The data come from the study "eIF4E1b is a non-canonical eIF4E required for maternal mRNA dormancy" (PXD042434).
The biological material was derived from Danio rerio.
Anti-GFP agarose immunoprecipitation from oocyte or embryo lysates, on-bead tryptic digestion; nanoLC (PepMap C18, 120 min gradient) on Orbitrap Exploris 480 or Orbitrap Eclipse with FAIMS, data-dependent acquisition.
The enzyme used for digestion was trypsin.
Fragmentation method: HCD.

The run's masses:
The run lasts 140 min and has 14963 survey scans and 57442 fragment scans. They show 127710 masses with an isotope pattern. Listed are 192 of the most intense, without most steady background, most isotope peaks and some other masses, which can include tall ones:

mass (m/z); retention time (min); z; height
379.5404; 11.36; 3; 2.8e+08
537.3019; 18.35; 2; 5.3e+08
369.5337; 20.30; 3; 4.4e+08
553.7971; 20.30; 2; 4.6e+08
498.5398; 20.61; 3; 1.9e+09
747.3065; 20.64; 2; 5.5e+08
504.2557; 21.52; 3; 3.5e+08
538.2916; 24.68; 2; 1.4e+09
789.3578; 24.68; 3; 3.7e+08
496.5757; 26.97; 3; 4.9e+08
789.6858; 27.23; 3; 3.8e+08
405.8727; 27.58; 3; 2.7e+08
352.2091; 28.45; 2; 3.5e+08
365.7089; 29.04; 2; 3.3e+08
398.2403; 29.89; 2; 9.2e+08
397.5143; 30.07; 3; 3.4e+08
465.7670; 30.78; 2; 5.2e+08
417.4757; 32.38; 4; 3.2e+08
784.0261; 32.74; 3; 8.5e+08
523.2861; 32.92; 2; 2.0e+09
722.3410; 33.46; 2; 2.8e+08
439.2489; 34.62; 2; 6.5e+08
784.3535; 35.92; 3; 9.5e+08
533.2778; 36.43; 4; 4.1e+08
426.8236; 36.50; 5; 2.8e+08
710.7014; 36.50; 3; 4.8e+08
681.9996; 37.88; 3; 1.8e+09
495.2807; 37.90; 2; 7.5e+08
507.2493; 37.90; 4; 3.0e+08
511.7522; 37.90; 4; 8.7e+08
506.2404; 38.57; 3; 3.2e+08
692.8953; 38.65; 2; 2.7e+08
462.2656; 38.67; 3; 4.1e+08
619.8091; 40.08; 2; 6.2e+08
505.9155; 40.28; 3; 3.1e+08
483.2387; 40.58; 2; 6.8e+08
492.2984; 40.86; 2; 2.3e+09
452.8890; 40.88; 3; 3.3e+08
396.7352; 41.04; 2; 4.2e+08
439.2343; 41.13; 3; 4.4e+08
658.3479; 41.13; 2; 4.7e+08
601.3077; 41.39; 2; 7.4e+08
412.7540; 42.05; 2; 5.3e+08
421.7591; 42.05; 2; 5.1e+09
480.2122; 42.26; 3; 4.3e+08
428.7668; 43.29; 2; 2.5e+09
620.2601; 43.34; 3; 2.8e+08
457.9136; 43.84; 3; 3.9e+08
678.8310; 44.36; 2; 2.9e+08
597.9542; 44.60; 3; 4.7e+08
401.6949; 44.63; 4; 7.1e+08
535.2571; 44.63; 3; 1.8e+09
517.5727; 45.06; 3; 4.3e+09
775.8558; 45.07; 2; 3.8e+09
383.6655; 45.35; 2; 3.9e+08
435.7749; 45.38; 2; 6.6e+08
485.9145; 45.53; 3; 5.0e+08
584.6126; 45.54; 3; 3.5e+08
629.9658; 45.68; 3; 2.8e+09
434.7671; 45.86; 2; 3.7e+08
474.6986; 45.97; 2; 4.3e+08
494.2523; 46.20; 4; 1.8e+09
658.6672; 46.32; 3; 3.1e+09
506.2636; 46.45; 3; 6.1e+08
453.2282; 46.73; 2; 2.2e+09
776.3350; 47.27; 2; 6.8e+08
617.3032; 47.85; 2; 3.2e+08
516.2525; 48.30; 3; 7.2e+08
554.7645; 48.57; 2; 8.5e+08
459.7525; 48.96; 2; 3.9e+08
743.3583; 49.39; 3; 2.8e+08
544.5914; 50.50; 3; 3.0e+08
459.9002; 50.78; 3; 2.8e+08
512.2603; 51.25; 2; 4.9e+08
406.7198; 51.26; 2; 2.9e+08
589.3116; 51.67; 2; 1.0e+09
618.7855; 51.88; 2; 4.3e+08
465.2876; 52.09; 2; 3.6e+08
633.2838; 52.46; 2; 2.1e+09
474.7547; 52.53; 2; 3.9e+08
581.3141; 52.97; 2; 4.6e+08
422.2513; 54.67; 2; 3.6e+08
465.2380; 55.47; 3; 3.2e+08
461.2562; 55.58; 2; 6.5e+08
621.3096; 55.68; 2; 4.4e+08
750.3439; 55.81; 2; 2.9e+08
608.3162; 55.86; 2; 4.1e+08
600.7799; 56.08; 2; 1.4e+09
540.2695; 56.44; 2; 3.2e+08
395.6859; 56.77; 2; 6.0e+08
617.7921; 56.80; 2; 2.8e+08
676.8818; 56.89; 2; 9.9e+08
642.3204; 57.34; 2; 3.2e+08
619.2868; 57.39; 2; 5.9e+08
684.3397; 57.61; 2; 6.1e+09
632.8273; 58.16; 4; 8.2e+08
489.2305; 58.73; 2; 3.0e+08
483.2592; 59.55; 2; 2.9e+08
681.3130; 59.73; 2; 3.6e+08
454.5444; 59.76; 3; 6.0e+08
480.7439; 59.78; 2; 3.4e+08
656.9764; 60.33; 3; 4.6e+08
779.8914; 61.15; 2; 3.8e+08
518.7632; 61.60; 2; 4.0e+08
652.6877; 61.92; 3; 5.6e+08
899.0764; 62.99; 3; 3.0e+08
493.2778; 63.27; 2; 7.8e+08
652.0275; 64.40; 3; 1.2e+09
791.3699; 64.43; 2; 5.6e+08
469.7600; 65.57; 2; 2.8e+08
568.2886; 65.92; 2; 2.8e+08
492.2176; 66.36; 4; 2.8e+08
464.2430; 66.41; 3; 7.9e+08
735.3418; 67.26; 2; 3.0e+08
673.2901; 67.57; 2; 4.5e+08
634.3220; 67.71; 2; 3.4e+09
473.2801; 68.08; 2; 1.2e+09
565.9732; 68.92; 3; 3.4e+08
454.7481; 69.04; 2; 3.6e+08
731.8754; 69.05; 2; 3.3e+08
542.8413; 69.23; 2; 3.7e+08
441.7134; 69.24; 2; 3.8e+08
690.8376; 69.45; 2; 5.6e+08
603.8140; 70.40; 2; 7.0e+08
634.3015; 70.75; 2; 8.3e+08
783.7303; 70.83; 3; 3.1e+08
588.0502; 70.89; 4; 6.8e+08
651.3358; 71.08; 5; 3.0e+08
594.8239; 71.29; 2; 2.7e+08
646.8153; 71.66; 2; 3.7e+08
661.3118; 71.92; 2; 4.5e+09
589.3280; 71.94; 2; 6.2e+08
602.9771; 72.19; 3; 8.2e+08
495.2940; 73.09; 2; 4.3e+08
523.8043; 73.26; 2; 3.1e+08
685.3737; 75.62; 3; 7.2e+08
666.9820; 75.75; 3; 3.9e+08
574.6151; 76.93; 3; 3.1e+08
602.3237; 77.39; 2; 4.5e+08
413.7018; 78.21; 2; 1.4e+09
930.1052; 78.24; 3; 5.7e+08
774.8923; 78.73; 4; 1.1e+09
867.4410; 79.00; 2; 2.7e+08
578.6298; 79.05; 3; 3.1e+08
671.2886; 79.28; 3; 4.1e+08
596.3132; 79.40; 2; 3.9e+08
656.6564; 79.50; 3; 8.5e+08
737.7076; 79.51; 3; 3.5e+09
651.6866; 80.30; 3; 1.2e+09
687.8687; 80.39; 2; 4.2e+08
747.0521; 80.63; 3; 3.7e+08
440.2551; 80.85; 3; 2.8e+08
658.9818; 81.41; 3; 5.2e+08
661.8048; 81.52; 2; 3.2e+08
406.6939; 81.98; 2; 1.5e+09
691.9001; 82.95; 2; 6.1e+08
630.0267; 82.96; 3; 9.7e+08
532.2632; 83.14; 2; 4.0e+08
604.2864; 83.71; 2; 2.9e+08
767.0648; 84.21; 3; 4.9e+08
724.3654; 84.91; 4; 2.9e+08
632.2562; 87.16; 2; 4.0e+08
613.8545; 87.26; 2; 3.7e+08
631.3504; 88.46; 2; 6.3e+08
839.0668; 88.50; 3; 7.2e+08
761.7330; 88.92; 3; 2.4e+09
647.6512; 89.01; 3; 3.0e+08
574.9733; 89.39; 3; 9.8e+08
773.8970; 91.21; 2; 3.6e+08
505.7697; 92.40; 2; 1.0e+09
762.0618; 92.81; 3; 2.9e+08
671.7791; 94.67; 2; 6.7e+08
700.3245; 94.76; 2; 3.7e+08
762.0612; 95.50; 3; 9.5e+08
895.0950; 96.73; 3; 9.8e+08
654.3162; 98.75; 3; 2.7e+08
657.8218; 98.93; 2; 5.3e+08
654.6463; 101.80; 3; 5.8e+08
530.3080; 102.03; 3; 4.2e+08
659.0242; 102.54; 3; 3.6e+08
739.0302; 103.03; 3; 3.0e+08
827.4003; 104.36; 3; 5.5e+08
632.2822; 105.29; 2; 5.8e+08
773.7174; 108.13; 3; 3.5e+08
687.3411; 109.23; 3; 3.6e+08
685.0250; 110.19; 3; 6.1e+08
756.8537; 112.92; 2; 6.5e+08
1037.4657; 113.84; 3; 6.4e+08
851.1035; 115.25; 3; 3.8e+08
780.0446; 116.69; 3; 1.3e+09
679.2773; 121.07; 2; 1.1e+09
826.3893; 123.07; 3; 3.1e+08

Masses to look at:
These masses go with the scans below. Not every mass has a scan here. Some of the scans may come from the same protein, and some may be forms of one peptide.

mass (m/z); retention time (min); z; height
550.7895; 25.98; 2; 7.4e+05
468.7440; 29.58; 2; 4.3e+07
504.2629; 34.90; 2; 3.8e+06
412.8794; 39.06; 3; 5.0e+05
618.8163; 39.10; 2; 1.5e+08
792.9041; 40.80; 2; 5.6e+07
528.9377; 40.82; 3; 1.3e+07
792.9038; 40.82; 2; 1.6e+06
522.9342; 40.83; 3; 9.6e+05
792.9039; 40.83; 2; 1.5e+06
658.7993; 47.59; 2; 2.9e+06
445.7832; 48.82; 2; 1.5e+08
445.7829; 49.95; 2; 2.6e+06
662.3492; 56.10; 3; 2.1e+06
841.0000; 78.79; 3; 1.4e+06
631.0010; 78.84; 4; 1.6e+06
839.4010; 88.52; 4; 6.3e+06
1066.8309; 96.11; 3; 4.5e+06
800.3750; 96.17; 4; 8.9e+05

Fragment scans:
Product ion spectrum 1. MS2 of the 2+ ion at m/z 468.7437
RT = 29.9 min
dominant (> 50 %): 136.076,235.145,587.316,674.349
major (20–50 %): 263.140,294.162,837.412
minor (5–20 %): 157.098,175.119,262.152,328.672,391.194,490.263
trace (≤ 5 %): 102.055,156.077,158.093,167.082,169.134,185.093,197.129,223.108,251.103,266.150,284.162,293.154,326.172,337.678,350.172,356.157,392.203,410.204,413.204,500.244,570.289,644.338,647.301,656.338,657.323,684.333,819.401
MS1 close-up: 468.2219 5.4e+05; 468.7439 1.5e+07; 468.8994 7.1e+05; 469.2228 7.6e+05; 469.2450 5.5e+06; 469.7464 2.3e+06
Ranking:
#1 VYSPVESR	0.99
From: Zygote arrest protein 1 (zar1, Q7T3T8)
What each peak is: {"y1 +R": 175.119, "y2 +S": 262.152, "y3 +E": 391.194, "y4 +V": 490.263, "y5 +P": 587.316, "y5(2+)": 294.162, "y6 +S": 674.349, "y6(2+)": 337.678, "y7 +Y": 837.412, "b2 +VY": 263.140, "b3 +S": 350.172, "y1-NH3": 158.093, "y5-NH3": 570.289, "y6-H2O": 656.338, "y6-H2O(2+)": 328.672, "y7-H2O": 819.401, "y7-H2O(2+)": 410.204, "b6-H2O": 657.323, "a2": 235.145, "internal-SP-CO": 157.098, "internal-SP-H2O": 167.082, "internal-PV-CO": 169.134, "internal-SP": 185.093, "internal-PV": 197.129, "internal-YS-CO": 223.108, "internal-YS": 251.103, "internal-SPV-H2O": 266.150, "internal-SPV": 284.162, "internal-PVE": 326.172, "internal-SPVE": 413.204, "imm. E": 102.055, "imm. Y": 136.076}

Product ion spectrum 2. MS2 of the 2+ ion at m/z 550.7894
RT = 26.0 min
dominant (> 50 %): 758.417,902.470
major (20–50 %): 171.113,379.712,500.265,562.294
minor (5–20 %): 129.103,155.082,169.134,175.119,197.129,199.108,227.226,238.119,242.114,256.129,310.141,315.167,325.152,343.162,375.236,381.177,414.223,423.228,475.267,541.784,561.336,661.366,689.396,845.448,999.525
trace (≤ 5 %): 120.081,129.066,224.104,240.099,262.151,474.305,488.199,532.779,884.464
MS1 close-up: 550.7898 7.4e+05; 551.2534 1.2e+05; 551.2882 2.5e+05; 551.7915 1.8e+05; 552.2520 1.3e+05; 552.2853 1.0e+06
Ranking:
#1 TPGSPVSSGGVR	0.99
From: Zygote arrest protein 1 (zar1, Q7T3T8)
What each peak is: {"y1 +R": 175.119, "y5": 475.267, "y6 +S": 562.294, "y7 +V": 661.366, "y8 +P": 758.417, "y8(2+)": 379.712, "y9 +S": 845.448, "y9(2+)": 423.228, "y10 +G": 902.470, "y11 +P": 999.525, "y11(2+)": 500.265, "b2 +TP": 199.108, "b3 +G": 256.129, "b4 +S": 343.162, "y9-H2O(2+)": 414.223, "y10-H2O": 884.464, "b3-H2O": 238.119, "b4-H2O": 325.152, "a2": 171.113, "a4": 315.167, "precursor-H2O(2+)": 541.784, "internal-PG": 155.082, "internal-PV-CO": 169.134, "internal-PV": 197.129, "internal-PGS-H2O": 224.104, "internal-PGS": 242.114}

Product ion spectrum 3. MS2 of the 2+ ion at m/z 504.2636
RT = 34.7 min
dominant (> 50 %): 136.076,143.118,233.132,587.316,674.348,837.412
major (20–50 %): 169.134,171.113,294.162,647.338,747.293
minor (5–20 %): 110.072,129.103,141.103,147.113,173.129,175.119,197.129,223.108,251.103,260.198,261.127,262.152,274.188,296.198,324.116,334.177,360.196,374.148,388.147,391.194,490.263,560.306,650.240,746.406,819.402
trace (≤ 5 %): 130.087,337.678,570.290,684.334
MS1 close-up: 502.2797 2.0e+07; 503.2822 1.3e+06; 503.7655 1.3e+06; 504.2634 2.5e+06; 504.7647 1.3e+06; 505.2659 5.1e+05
Compared with scan 1, the neutral mass is about 71.04 Da heavier. Shared peaks include scan 1's y2, y3, y4, y5, y5(2+), y6, y6(2+) and y7. Moved by the same mass: that scan's b2 to 334.177 (b3 here).
Ranking:
#1 AVYSPVESR	0.99
From: Zygote arrest protein 1 (zar1, Q7T3T8)
What each peak is: {"y1 +R": 175.119, "y2 +S": 262.152, "y3 +E": 391.194, "y4 +V": 490.263, "y5 +P": 587.316, "y5(2+)": 294.162, "y6 +S": 674.348, "y6(2+)": 337.678, "y7 +Y": 837.412, "b2 +AV": 171.113, "b3 +Y": 334.177, "y5-NH3": 570.290, "y7-H2O": 819.402, "a2": 143.118, "internal-PV-CO": 169.134, "internal-PV": 197.129, "internal-YS-CO": 223.108, "internal-YS": 251.103, "imm. Y": 136.076}

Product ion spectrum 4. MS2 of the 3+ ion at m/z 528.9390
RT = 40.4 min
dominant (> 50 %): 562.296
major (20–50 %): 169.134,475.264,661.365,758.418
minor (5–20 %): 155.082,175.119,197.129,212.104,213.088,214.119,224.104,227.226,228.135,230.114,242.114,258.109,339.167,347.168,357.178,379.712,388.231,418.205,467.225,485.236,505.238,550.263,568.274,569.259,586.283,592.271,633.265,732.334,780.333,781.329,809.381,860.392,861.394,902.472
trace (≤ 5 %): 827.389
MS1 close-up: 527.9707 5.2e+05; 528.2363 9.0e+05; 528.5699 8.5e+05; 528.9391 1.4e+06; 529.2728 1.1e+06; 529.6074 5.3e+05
Compared with scan 2, the neutral mass is about 484.23 Da heavier. The peaks in common include that scan's y1, y5, y6, y7, y8, y8(2+) and y10. Moved by the same mass: that scan's b4 to 827.389 (b8 here).
Ranking:
#1 QEVQTPGSPVSSGGVR	0.99
From: Zygote arrest protein 1 (zar1, Q7T3T8)
What each peak is: {"y1 +R": 175.119, "y4 +GGV": 388.231, "y5 +S": 475.264, "y6 +S": 562.296, "y7 +V": 661.365, "y8 +P": 758.418, "y8(2+)": 379.712, "y10 +GS": 902.472, "b2 +QE": 258.109, "b3 +V": 357.178, "b4 +Q": 485.236, "b5 +T": 586.283, "b8 +PGS": 827.389, "b3-H2O": 339.167, "b4-H2O": 467.225, "b5-H2O": 568.274, "b5-NH3": 569.259, "b8-H2O": 809.381, "a2": 230.114, "internal-PG": 155.082, "internal-PV-CO": 169.134, "internal-PV": 197.129, "internal-GGV": 214.119, "internal-PGS-H2O": 224.104, "internal-VQ": 228.135, "internal-PGS": 242.114}

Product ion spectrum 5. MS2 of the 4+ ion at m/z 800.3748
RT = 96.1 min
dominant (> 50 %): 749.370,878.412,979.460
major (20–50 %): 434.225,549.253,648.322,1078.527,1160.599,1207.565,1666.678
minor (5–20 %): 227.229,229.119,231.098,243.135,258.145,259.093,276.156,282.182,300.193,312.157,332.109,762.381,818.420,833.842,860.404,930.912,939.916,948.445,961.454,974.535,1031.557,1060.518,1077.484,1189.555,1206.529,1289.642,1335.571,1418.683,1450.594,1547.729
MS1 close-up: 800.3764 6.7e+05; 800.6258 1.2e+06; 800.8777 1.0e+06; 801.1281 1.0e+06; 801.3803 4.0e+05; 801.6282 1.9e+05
Ranking:
#1 LVSLFREEGEEEEDTDLEVTETVDSAEK	0.99
From: Zygote arrest protein 1 (zar1, Q7T3T8)
What each peak is: {"y2 +EK": 276.156, "y4 +SA": 434.225, "y5 +D": 549.253, "y6 +V": 648.322, "y7 +T": 749.370, "y8 +E": 878.412, "y9 +T": 979.460, "y10 +V": 1078.527, "y11 +E": 1207.565, "b3 +LVS": 300.193, "b8": 974.535, "b9 +G": 1031.557, "b10 +E": 1160.599, "b11 +E": 1289.642, "b12 +E": 1418.683, "b13 +E": 1547.729, "b16(2+) +DTD": 939.916, "y2-H2O": 258.145, "y8-H2O": 860.404, "y9-H2O": 961.454, "y10-H2O": 1060.518, "y11-H2O": 1189.555, "b3-H2O": 282.182, "b16-H2O(2+)": 930.912, "internal-DL": 229.119, "internal-TE": 231.098, "internal-LE": 243.135, "internal-EE": 259.093, "internal-DTD": 332.109}

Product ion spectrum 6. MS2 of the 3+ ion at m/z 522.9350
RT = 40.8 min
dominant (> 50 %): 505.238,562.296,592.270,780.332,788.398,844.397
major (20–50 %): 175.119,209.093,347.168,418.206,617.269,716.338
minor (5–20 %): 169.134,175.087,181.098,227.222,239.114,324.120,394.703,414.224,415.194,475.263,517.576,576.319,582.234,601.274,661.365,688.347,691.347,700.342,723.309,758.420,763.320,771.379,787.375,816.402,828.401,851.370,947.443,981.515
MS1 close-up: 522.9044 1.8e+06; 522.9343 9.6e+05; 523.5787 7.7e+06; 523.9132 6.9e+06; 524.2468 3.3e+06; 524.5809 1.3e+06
Ranking:
#1 QEVQTPGS(-h2o)PVSSGGVR	0.35
From: Zygote arrest protein 1 (zar1, Q7T3T8), if the peptide is right
What each peak is: {"y1 +R": 175.119, "y5": 475.263, "y6 +S": 562.296, "y7 +V": 661.365, "y8 +P": 758.420, "y9(2+) +S(-h2o)": 414.224, "y11 +PG": 981.515}

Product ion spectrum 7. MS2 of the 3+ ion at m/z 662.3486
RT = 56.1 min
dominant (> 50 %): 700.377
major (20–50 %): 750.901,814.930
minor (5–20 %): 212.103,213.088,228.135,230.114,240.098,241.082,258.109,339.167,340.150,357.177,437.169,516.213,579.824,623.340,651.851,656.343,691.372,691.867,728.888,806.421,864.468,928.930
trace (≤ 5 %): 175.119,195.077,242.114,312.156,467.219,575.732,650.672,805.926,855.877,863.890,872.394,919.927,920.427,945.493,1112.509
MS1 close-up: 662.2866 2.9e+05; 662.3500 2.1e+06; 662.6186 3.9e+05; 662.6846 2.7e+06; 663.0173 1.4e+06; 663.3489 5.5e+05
Relative to scan 4, the neutral mass is about 400.23 Da heavier. The peaks in common include scan 4's b2, b3 and y1. Shifted by that mass, divided by the ion's charge: scan 4's y8(2+) to 579.824 (y11(2+) here).
Ranking:
#1 QEVQTPGSPVSSGGVRFPR	0.90
From: Zygote arrest protein 1 (zar1, Q7T3T8)
What each peak is: {"y1 +R": 175.119, "y11(2+)": 579.824, "y12(2+) +S": 623.340, "y13(2+) +G": 651.851, "y14(2+) +P": 700.377, "y15(2+) +T": 750.901, "y16(2+) +Q": 814.930, "y17(2+) +V": 864.468, "b2 +QE": 258.109, "b3 +V": 357.177, "y9-NH3": 945.493, "y14-H2O(2+)": 691.372, "y14-NH3(2+)": 691.867, "y16-H2O(2+)": 805.926, "y16-NH3(2+)": 806.421, "b2-H2O": 240.098, "b2-NH3": 241.082, "b3-H2O": 339.167, "b3-NH3": 340.150, "a2": 230.114, "precursor-H2O(3+)": 656.343, "internal-VQ": 228.135, "internal-PGS": 242.114}

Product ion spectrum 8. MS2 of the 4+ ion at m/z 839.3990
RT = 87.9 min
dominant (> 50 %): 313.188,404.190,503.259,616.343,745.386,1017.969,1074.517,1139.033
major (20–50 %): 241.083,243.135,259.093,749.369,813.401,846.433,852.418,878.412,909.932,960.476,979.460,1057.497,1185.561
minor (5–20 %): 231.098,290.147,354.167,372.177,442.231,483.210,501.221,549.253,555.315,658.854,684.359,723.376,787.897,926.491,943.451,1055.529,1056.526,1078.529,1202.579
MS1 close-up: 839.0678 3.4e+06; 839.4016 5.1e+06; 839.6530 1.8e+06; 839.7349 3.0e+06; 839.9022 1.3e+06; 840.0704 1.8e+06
Against scan 5, this peptide measures about 156.10 Da heavier. The peaks in common include that scan's y5, y7, y8, y9 and y10. Moved by the same mass, divided by the ion's charge: scan 5's b16(2+) to 1017.969 (b17(2+) here).
Ranking:
#1 RLVSLFREEGEEEEDTDLEVTETVDSAEK	0.90
From: Zygote arrest protein 1 (zar1, Q7T3T8)
What each peak is: {"y5": 549.253, "y7 +TV": 749.369, "y8 +E": 878.412, "y9 +T": 979.460, "y10 +V": 1078.529, "b11(2+)": 658.854, "b12(2+) +E": 723.376, "b13(2+) +E": 787.897, "b14(2+) +E": 852.418, "b15(2+) +D": 909.932, "b17(2+) +TD": 1017.969, "b18(2+) +L": 1074.517, "b19(2+) +E": 1139.033}
Likely also present: IAQLEEELEEEQNNTELVNDR [z=3] - y2 290.147, b3 313.188, y3 404.190, y4 503.259, b5 555.315, y5 616.343, b6 684.359, y6 745.386, b7 813.401, y7 846.433, b8 926.491, y8 960.476, b9 1055.529, y10 1202.579

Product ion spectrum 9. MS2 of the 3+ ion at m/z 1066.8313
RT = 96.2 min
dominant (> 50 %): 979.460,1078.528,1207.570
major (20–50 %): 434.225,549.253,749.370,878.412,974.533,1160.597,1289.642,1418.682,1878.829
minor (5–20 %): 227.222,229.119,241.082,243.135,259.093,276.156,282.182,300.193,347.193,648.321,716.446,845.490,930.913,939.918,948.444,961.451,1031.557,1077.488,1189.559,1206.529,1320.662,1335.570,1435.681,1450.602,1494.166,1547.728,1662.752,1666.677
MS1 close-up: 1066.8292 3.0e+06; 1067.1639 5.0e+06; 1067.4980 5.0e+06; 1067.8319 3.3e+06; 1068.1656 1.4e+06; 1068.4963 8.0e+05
Same neutral mass as scan 5, at another charge and at about the same time. Recurring here: scan 5's y4, y5, y6, y7, y8, y9, y10 and y11.
Ranking:
#1 LVSLFREEGEEEEDTDLEVTETVDSAEK	0.99
From: Zygote arrest protein 1 (zar1, Q7T3T8)
What each peak is: {"y2 +EK": 276.156, "y3 +A": 347.193, "y4 +S": 434.225, "y5 +D": 549.253, "y6 +V": 648.321, "y7 +T": 749.370, "y8 +E": 878.412, "y9 +T": 979.460, "y10 +V": 1078.528, "y11 +E": 1207.570, "y12 +L": 1320.662, "y13 +D": 1435.681, "b3 +LVS": 300.193, "b6 +LFR": 716.446, "b7 +E": 845.490, "b8 +E": 974.533, "b9 +G": 1031.557, "b10 +E": 1160.597, "b11 +E": 1289.642, "b12 +E": 1418.682, "b13 +E": 1547.728, "b14 +D": 1662.752, "b16 +TD": 1878.829, "b16(2+)": 939.918, "y9-H2O": 961.451, "y11-H2O": 1189.559, "b3-H2O": 282.182, "b16-H2O(2+)": 930.913, "internal-DL": 229.119, "internal-EE-H2O": 241.082, "internal-LE": 243.135, "internal-EE": 259.093}

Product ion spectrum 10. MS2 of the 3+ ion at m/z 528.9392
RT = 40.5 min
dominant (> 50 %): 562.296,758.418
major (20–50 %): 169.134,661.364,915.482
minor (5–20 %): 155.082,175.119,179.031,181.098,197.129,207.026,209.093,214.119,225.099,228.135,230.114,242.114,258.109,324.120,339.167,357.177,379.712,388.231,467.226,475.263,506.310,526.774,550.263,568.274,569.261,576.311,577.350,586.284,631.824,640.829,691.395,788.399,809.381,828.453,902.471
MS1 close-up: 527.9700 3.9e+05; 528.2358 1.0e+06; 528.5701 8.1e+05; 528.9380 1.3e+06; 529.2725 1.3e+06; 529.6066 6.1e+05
Same precursor as scan 4 and at about the same time. Shared peaks include scan 4's y1, y4, y5, y6, y7, y8, y8(2+) and y10.
Ranking:
#1 QEVQTPGSPVSSGGVR	0.99
From: Zygote arrest protein 1 (zar1, Q7T3T8)
What each peak is: {"y1 +R": 175.119, "y4 +GGV": 388.231, "y5 +S": 475.263, "y6 +S": 562.296, "y7 +V": 661.364, "y8 +P": 758.418, "y8(2+)": 379.712, "y10 +GS": 902.471, "b2 +QE": 258.109, "b3 +V": 357.177, "b5 +QT": 586.284, "b3-H2O": 339.167, "b4-H2O": 467.226, "b5-H2O": 568.274, "b5-NH3": 569.261, "b8-H2O": 809.381, "a2": 230.114, "internal-PG": 155.082, "internal-PV-CO": 169.134, "internal-PV": 197.129, "internal-GGV": 214.119, "internal-VQ": 228.135, "internal-PGS": 242.114}

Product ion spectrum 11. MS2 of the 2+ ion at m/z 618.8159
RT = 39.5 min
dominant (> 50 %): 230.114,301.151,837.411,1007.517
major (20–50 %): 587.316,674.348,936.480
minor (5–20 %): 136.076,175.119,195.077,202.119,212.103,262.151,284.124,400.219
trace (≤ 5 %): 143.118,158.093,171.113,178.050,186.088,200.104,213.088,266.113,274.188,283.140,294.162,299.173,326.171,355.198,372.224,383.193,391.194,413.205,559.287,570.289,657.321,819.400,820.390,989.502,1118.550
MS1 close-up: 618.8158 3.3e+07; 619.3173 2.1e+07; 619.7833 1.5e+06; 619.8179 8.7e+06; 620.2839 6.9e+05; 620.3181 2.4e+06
Against scan 3, the neutral mass is about 229.10 Da heavier. Recurring here: that scan's y1, y2, y3, y5, y5(2+), y6 and y7. Moved by the same mass: that scan's b2 to 400.219 (b4 here).
Ranking:
#1 TQAVYSPVESR	0.99
From: Zygote arrest protein 1 (zar1, Q7T3T8)
What each peak is: {"y1 +R": 175.119, "y2 +S": 262.151, "y3 +E": 391.194, "y5 +PV": 587.316, "y5(2+)": 294.162, "y6 +S": 674.348, "y7 +Y": 837.411, "y8 +V": 936.480, "y9 +A": 1007.517, "b2 +TQ": 230.114, "b3 +A": 301.151, "b4 +V": 400.219, "y1-NH3": 158.093, "y5-NH3": 570.289, "y6-NH3": 657.321, "y7-H2O": 819.400, "y7-NH3": 820.390, "y9-H2O": 989.502, "y10-NH3": 1118.550, "y10-H2O(2+)": 559.287, "b2-H2O": 212.103, "b2-NH3": 213.088, "b3-H2O": 283.140, "b3-NH3": 284.124, "b4-NH3": 383.193, "a2": 202.119, "a4": 372.224, "internal-AV-CO": 143.118, "internal-AV": 171.113, "internal-QA": 200.104, "internal-QAV": 299.173, "internal-PVE": 326.171, "internal-SPVE": 413.205, "imm. Y": 136.076}

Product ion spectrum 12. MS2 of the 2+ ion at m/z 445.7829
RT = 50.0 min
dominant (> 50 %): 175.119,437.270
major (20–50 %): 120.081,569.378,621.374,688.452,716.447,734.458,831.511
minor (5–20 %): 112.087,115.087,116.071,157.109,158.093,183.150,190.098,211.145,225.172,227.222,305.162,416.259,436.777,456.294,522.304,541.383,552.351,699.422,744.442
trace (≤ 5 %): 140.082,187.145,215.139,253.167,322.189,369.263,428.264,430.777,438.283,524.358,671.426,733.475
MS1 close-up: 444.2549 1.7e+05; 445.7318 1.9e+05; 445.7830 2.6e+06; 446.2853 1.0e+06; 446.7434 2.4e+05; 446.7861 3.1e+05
Ranking:
#1 RLVSLFR	0.99
From: Zygote arrest protein 1 (zar1, Q7T3T8)
What each peak is: {"y1 +R": 175.119, "y2 +F": 322.189, "y4 +SL": 522.304, "y5 +V": 621.374, "y6 +L": 734.458, "b3 +RLV": 369.263, "b4 +S": 456.294, "b5 +L": 569.378, "b6 +F": 716.447, "y1-H2O": 157.109, "y1-NH3": 158.093, "y2-NH3": 305.162, "b2-NH3": 253.167, "b4-H2O": 438.283, "b5-NH3": 552.351, "b6-NH3": 699.422, "a5": 541.383, "a6": 688.452, "precursor-H2O(2+)": 436.777, "precursor-NH3(2+)": 437.270, "imm. R-NH3": 112.087, "imm. F": 120.081}

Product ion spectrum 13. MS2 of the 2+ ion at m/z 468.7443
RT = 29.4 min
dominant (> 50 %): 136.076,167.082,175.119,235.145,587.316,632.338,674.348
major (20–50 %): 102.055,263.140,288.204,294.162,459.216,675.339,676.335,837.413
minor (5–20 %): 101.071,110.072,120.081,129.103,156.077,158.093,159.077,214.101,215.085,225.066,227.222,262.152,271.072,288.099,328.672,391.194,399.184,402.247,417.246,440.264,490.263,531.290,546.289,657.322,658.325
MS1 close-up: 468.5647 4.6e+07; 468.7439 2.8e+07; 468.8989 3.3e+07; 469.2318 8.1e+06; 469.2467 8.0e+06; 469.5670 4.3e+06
The same precursor as scan 1. Recurring here: scan 1's y1, y2, y3, y4, y5, y5(2+), y6 and y7.
Ranking:
#1 VYSPVESR	0.99
From: Zygote arrest protein 1 (zar1, Q7T3T8)
What each peak is: {"y1 +R": 175.119, "y2 +S": 262.152, "y3 +E": 391.194, "y4 +V": 490.263, "y5 +P": 587.316, "y5(2+)": 294.162, "y6 +S": 674.348, "y7 +Y": 837.413, "b2 +VY": 263.140, "b5 +SPV": 546.289, "b6 +E": 675.339, "y1-NH3": 158.093, "y6-H2O(2+)": 328.672, "b6-H2O": 657.322, "a2": 235.145, "imm. E": 102.055, "imm. Y": 136.076}

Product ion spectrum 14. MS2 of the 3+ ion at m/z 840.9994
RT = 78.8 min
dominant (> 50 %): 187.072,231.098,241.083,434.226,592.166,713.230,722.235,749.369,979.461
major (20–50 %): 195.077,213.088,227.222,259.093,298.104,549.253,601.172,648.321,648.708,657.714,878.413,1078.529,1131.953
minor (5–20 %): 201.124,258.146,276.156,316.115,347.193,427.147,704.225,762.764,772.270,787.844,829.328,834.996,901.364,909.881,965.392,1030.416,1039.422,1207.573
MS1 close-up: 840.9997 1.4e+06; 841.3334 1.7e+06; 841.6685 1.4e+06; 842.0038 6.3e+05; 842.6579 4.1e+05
Against scan 5, the neutral mass is about 677.49 Da lighter. Recurring here: scan 5's y4, y5, y6, y7, y8, y9, y10 and y11.
Ranking:
#1 EEGEEEEDTDLEVTETVDSAEK, carrying a calcium ion in place of two protons (+37.947 Da) at an undetermined site	0.90
From: Zygote arrest protein 1 (zar1, Q7T3T8)
What each peak is: {"y2 +EK": 276.156, "y3 +A": 347.193, "y4 +S": 434.226, "y5 +D": 549.253, "y6 +V": 648.321, "y7 +T": 749.369, "y8 +E": 878.413, "y9 +T": 979.461, "y10 +V": 1078.529, "y11 +E": 1207.573, "y16(2+)": 909.881, "y20(2+)": 1131.953, "b2 +EE": 259.093, "b3 +G": 316.115, "y2-H2O": 258.146, "y16-NH3(2+)": 901.364, "y17-H2O(2+)": 965.392, "y18-NH3(2+)": 1030.416, "b2-H2O": 241.083, "b3-H2O": 298.104, "b4-H2O": 427.147, "a2": 231.098, "precursor-H2O(3+)": 834.996, "internal-EG": 187.072, "internal-VT": 201.124}

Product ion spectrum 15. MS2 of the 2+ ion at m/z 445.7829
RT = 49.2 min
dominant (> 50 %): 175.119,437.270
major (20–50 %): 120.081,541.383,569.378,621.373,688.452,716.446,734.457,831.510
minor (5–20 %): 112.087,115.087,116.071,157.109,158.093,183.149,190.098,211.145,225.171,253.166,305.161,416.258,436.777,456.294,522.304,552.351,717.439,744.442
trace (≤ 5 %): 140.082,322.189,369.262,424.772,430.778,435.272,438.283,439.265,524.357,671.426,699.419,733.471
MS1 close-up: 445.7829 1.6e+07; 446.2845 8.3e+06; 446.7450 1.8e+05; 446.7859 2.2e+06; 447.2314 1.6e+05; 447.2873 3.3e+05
Same precursor as scan 12. Shared peaks include scan 12's b4, b5, b6, y1, y2, y4, y5 and y6.
Ranking:
#1 RLVSLFR	0.99
From: Zygote arrest protein 1 (zar1, Q7T3T8)
What each peak is: {"y1 +R": 175.119, "y2 +F": 322.189, "y3 +L": 435.272, "y4 +S": 522.304, "y5 +V": 621.373, "y6 +L": 734.457, "b3 +RLV": 369.262, "b4 +S": 456.294, "b5 +L": 569.378, "b6 +F": 716.446, "y1-H2O": 157.109, "y1-NH3": 158.093, "y2-NH3": 305.161, "b2-NH3": 253.166, "b4-H2O": 438.283, "b4-NH3": 439.265, "b5-NH3": 552.351, "b6-NH3": 699.419, "a5": 541.383, "a6": 688.452, "precursor-H2O(2+)": 436.777, "precursor-NH3(2+)": 437.270, "imm. R-NH3": 112.087, "imm. F": 120.081}

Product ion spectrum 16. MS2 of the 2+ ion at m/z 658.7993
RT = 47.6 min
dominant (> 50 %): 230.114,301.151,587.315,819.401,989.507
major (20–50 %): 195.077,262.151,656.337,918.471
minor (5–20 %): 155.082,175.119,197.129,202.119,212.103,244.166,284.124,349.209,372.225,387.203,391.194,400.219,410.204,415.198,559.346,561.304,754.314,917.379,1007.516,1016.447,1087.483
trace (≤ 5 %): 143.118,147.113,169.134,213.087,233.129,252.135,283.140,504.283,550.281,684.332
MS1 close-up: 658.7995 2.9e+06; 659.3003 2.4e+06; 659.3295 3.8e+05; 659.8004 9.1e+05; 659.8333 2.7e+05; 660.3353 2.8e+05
Compared with scan 11, this peptide measures about 79.97 Da heavier. The peaks in common include scan 11's b2, b3, b4, y1, y2, y3 and y5. Moved by the same mass: scan 11's y6 to 754.314, y7 to 917.379, y8 to 1016.447, y9 to 1087.483.
Ranking:
#1 TQAVYS(ph)PVESR	0.99
From: Zygote arrest protein 1 (zar1, Q7T3T8)
What each peak is: {"y1 +R": 175.119, "y2 +S": 262.151, "y3 +E": 391.194, "y5 +PV": 587.315, "y6 +S(ph)": 754.314, "y7 +Y": 917.379, "y8 +V": 1016.447, "y9 +A": 1087.483, "b2 +TQ": 230.114, "b3 +A": 301.151, "b4 +V": 400.219, "y6-H3PO4": 656.337, "y7-H3PO4": 819.401, "y7-H3PO4(2+)": 410.204, "y8-H3PO4": 918.471, "y9-H3PO4": 989.507, "b2-H2O": 212.103, "b2-NH3": 213.087, "b3-H2O": 283.140, "b3-NH3": 284.124, "a2": 202.119, "a4": 372.225, "internal-PV-CO": 169.134, "internal-PV": 197.129}

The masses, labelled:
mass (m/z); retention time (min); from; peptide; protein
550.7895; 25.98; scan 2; TPGSPVSSGGVR; zar1
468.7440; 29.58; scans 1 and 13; VYSPVESR; zar1
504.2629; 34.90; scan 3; AVYSPVESR; zar1
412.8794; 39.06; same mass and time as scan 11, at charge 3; TQAVYSPVESR; zar1
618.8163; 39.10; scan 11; TQAVYSPVESR; zar1
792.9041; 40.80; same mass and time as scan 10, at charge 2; QEVQTPGSPVSSGGVR; zar1
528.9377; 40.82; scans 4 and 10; QEVQTPGSPVSSGGVR; zar1
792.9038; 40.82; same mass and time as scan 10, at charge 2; QEVQTPGSPVSSGGVR; zar1
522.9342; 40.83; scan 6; QEVQTPGS(-h2o)PVSSGGVR (only a guess); zar1, if the peptide is right
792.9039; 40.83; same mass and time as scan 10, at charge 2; QEVQTPGSPVSSGGVR; zar1
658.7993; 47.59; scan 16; TQAVYS(ph)PVESR; zar1
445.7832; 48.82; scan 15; RLVSLFR; zar1
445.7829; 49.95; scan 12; RLVSLFR; zar1
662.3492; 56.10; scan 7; QEVQTPGSPVSSGGVRFPR; zar1
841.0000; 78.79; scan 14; EEGEEEEDTDLEVTETVDSAEK, carrying a calcium ion in place of two protons (+37.947 Da) at an undetermined site; zar1
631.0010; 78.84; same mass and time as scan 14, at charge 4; EEGEEEEDTDLEVTETVDSAEK with a calcium ion in place of two protons (+37.947 Da); the site is not settled; zar1
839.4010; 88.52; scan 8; RLVSLFREEGEEEEDTDLEVTETVDSAEK; zar1
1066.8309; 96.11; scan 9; LVSLFREEGEEEEDTDLEVTETVDSAEK; zar1
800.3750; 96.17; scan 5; LVSLFREEGEEEEDTDLEVTETVDSAEK; zar1

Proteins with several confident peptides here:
- Scans 1, 2, 3, 4, 5, 7, 8, 9, 10, 11, 12, 13, 14, 15 and 16: 10 peptides of Zygote arrest protein 1 (zar1, Q7T3T8). These scans cover residues 111-169 of its 329 residues. Scan 6 may belong here too.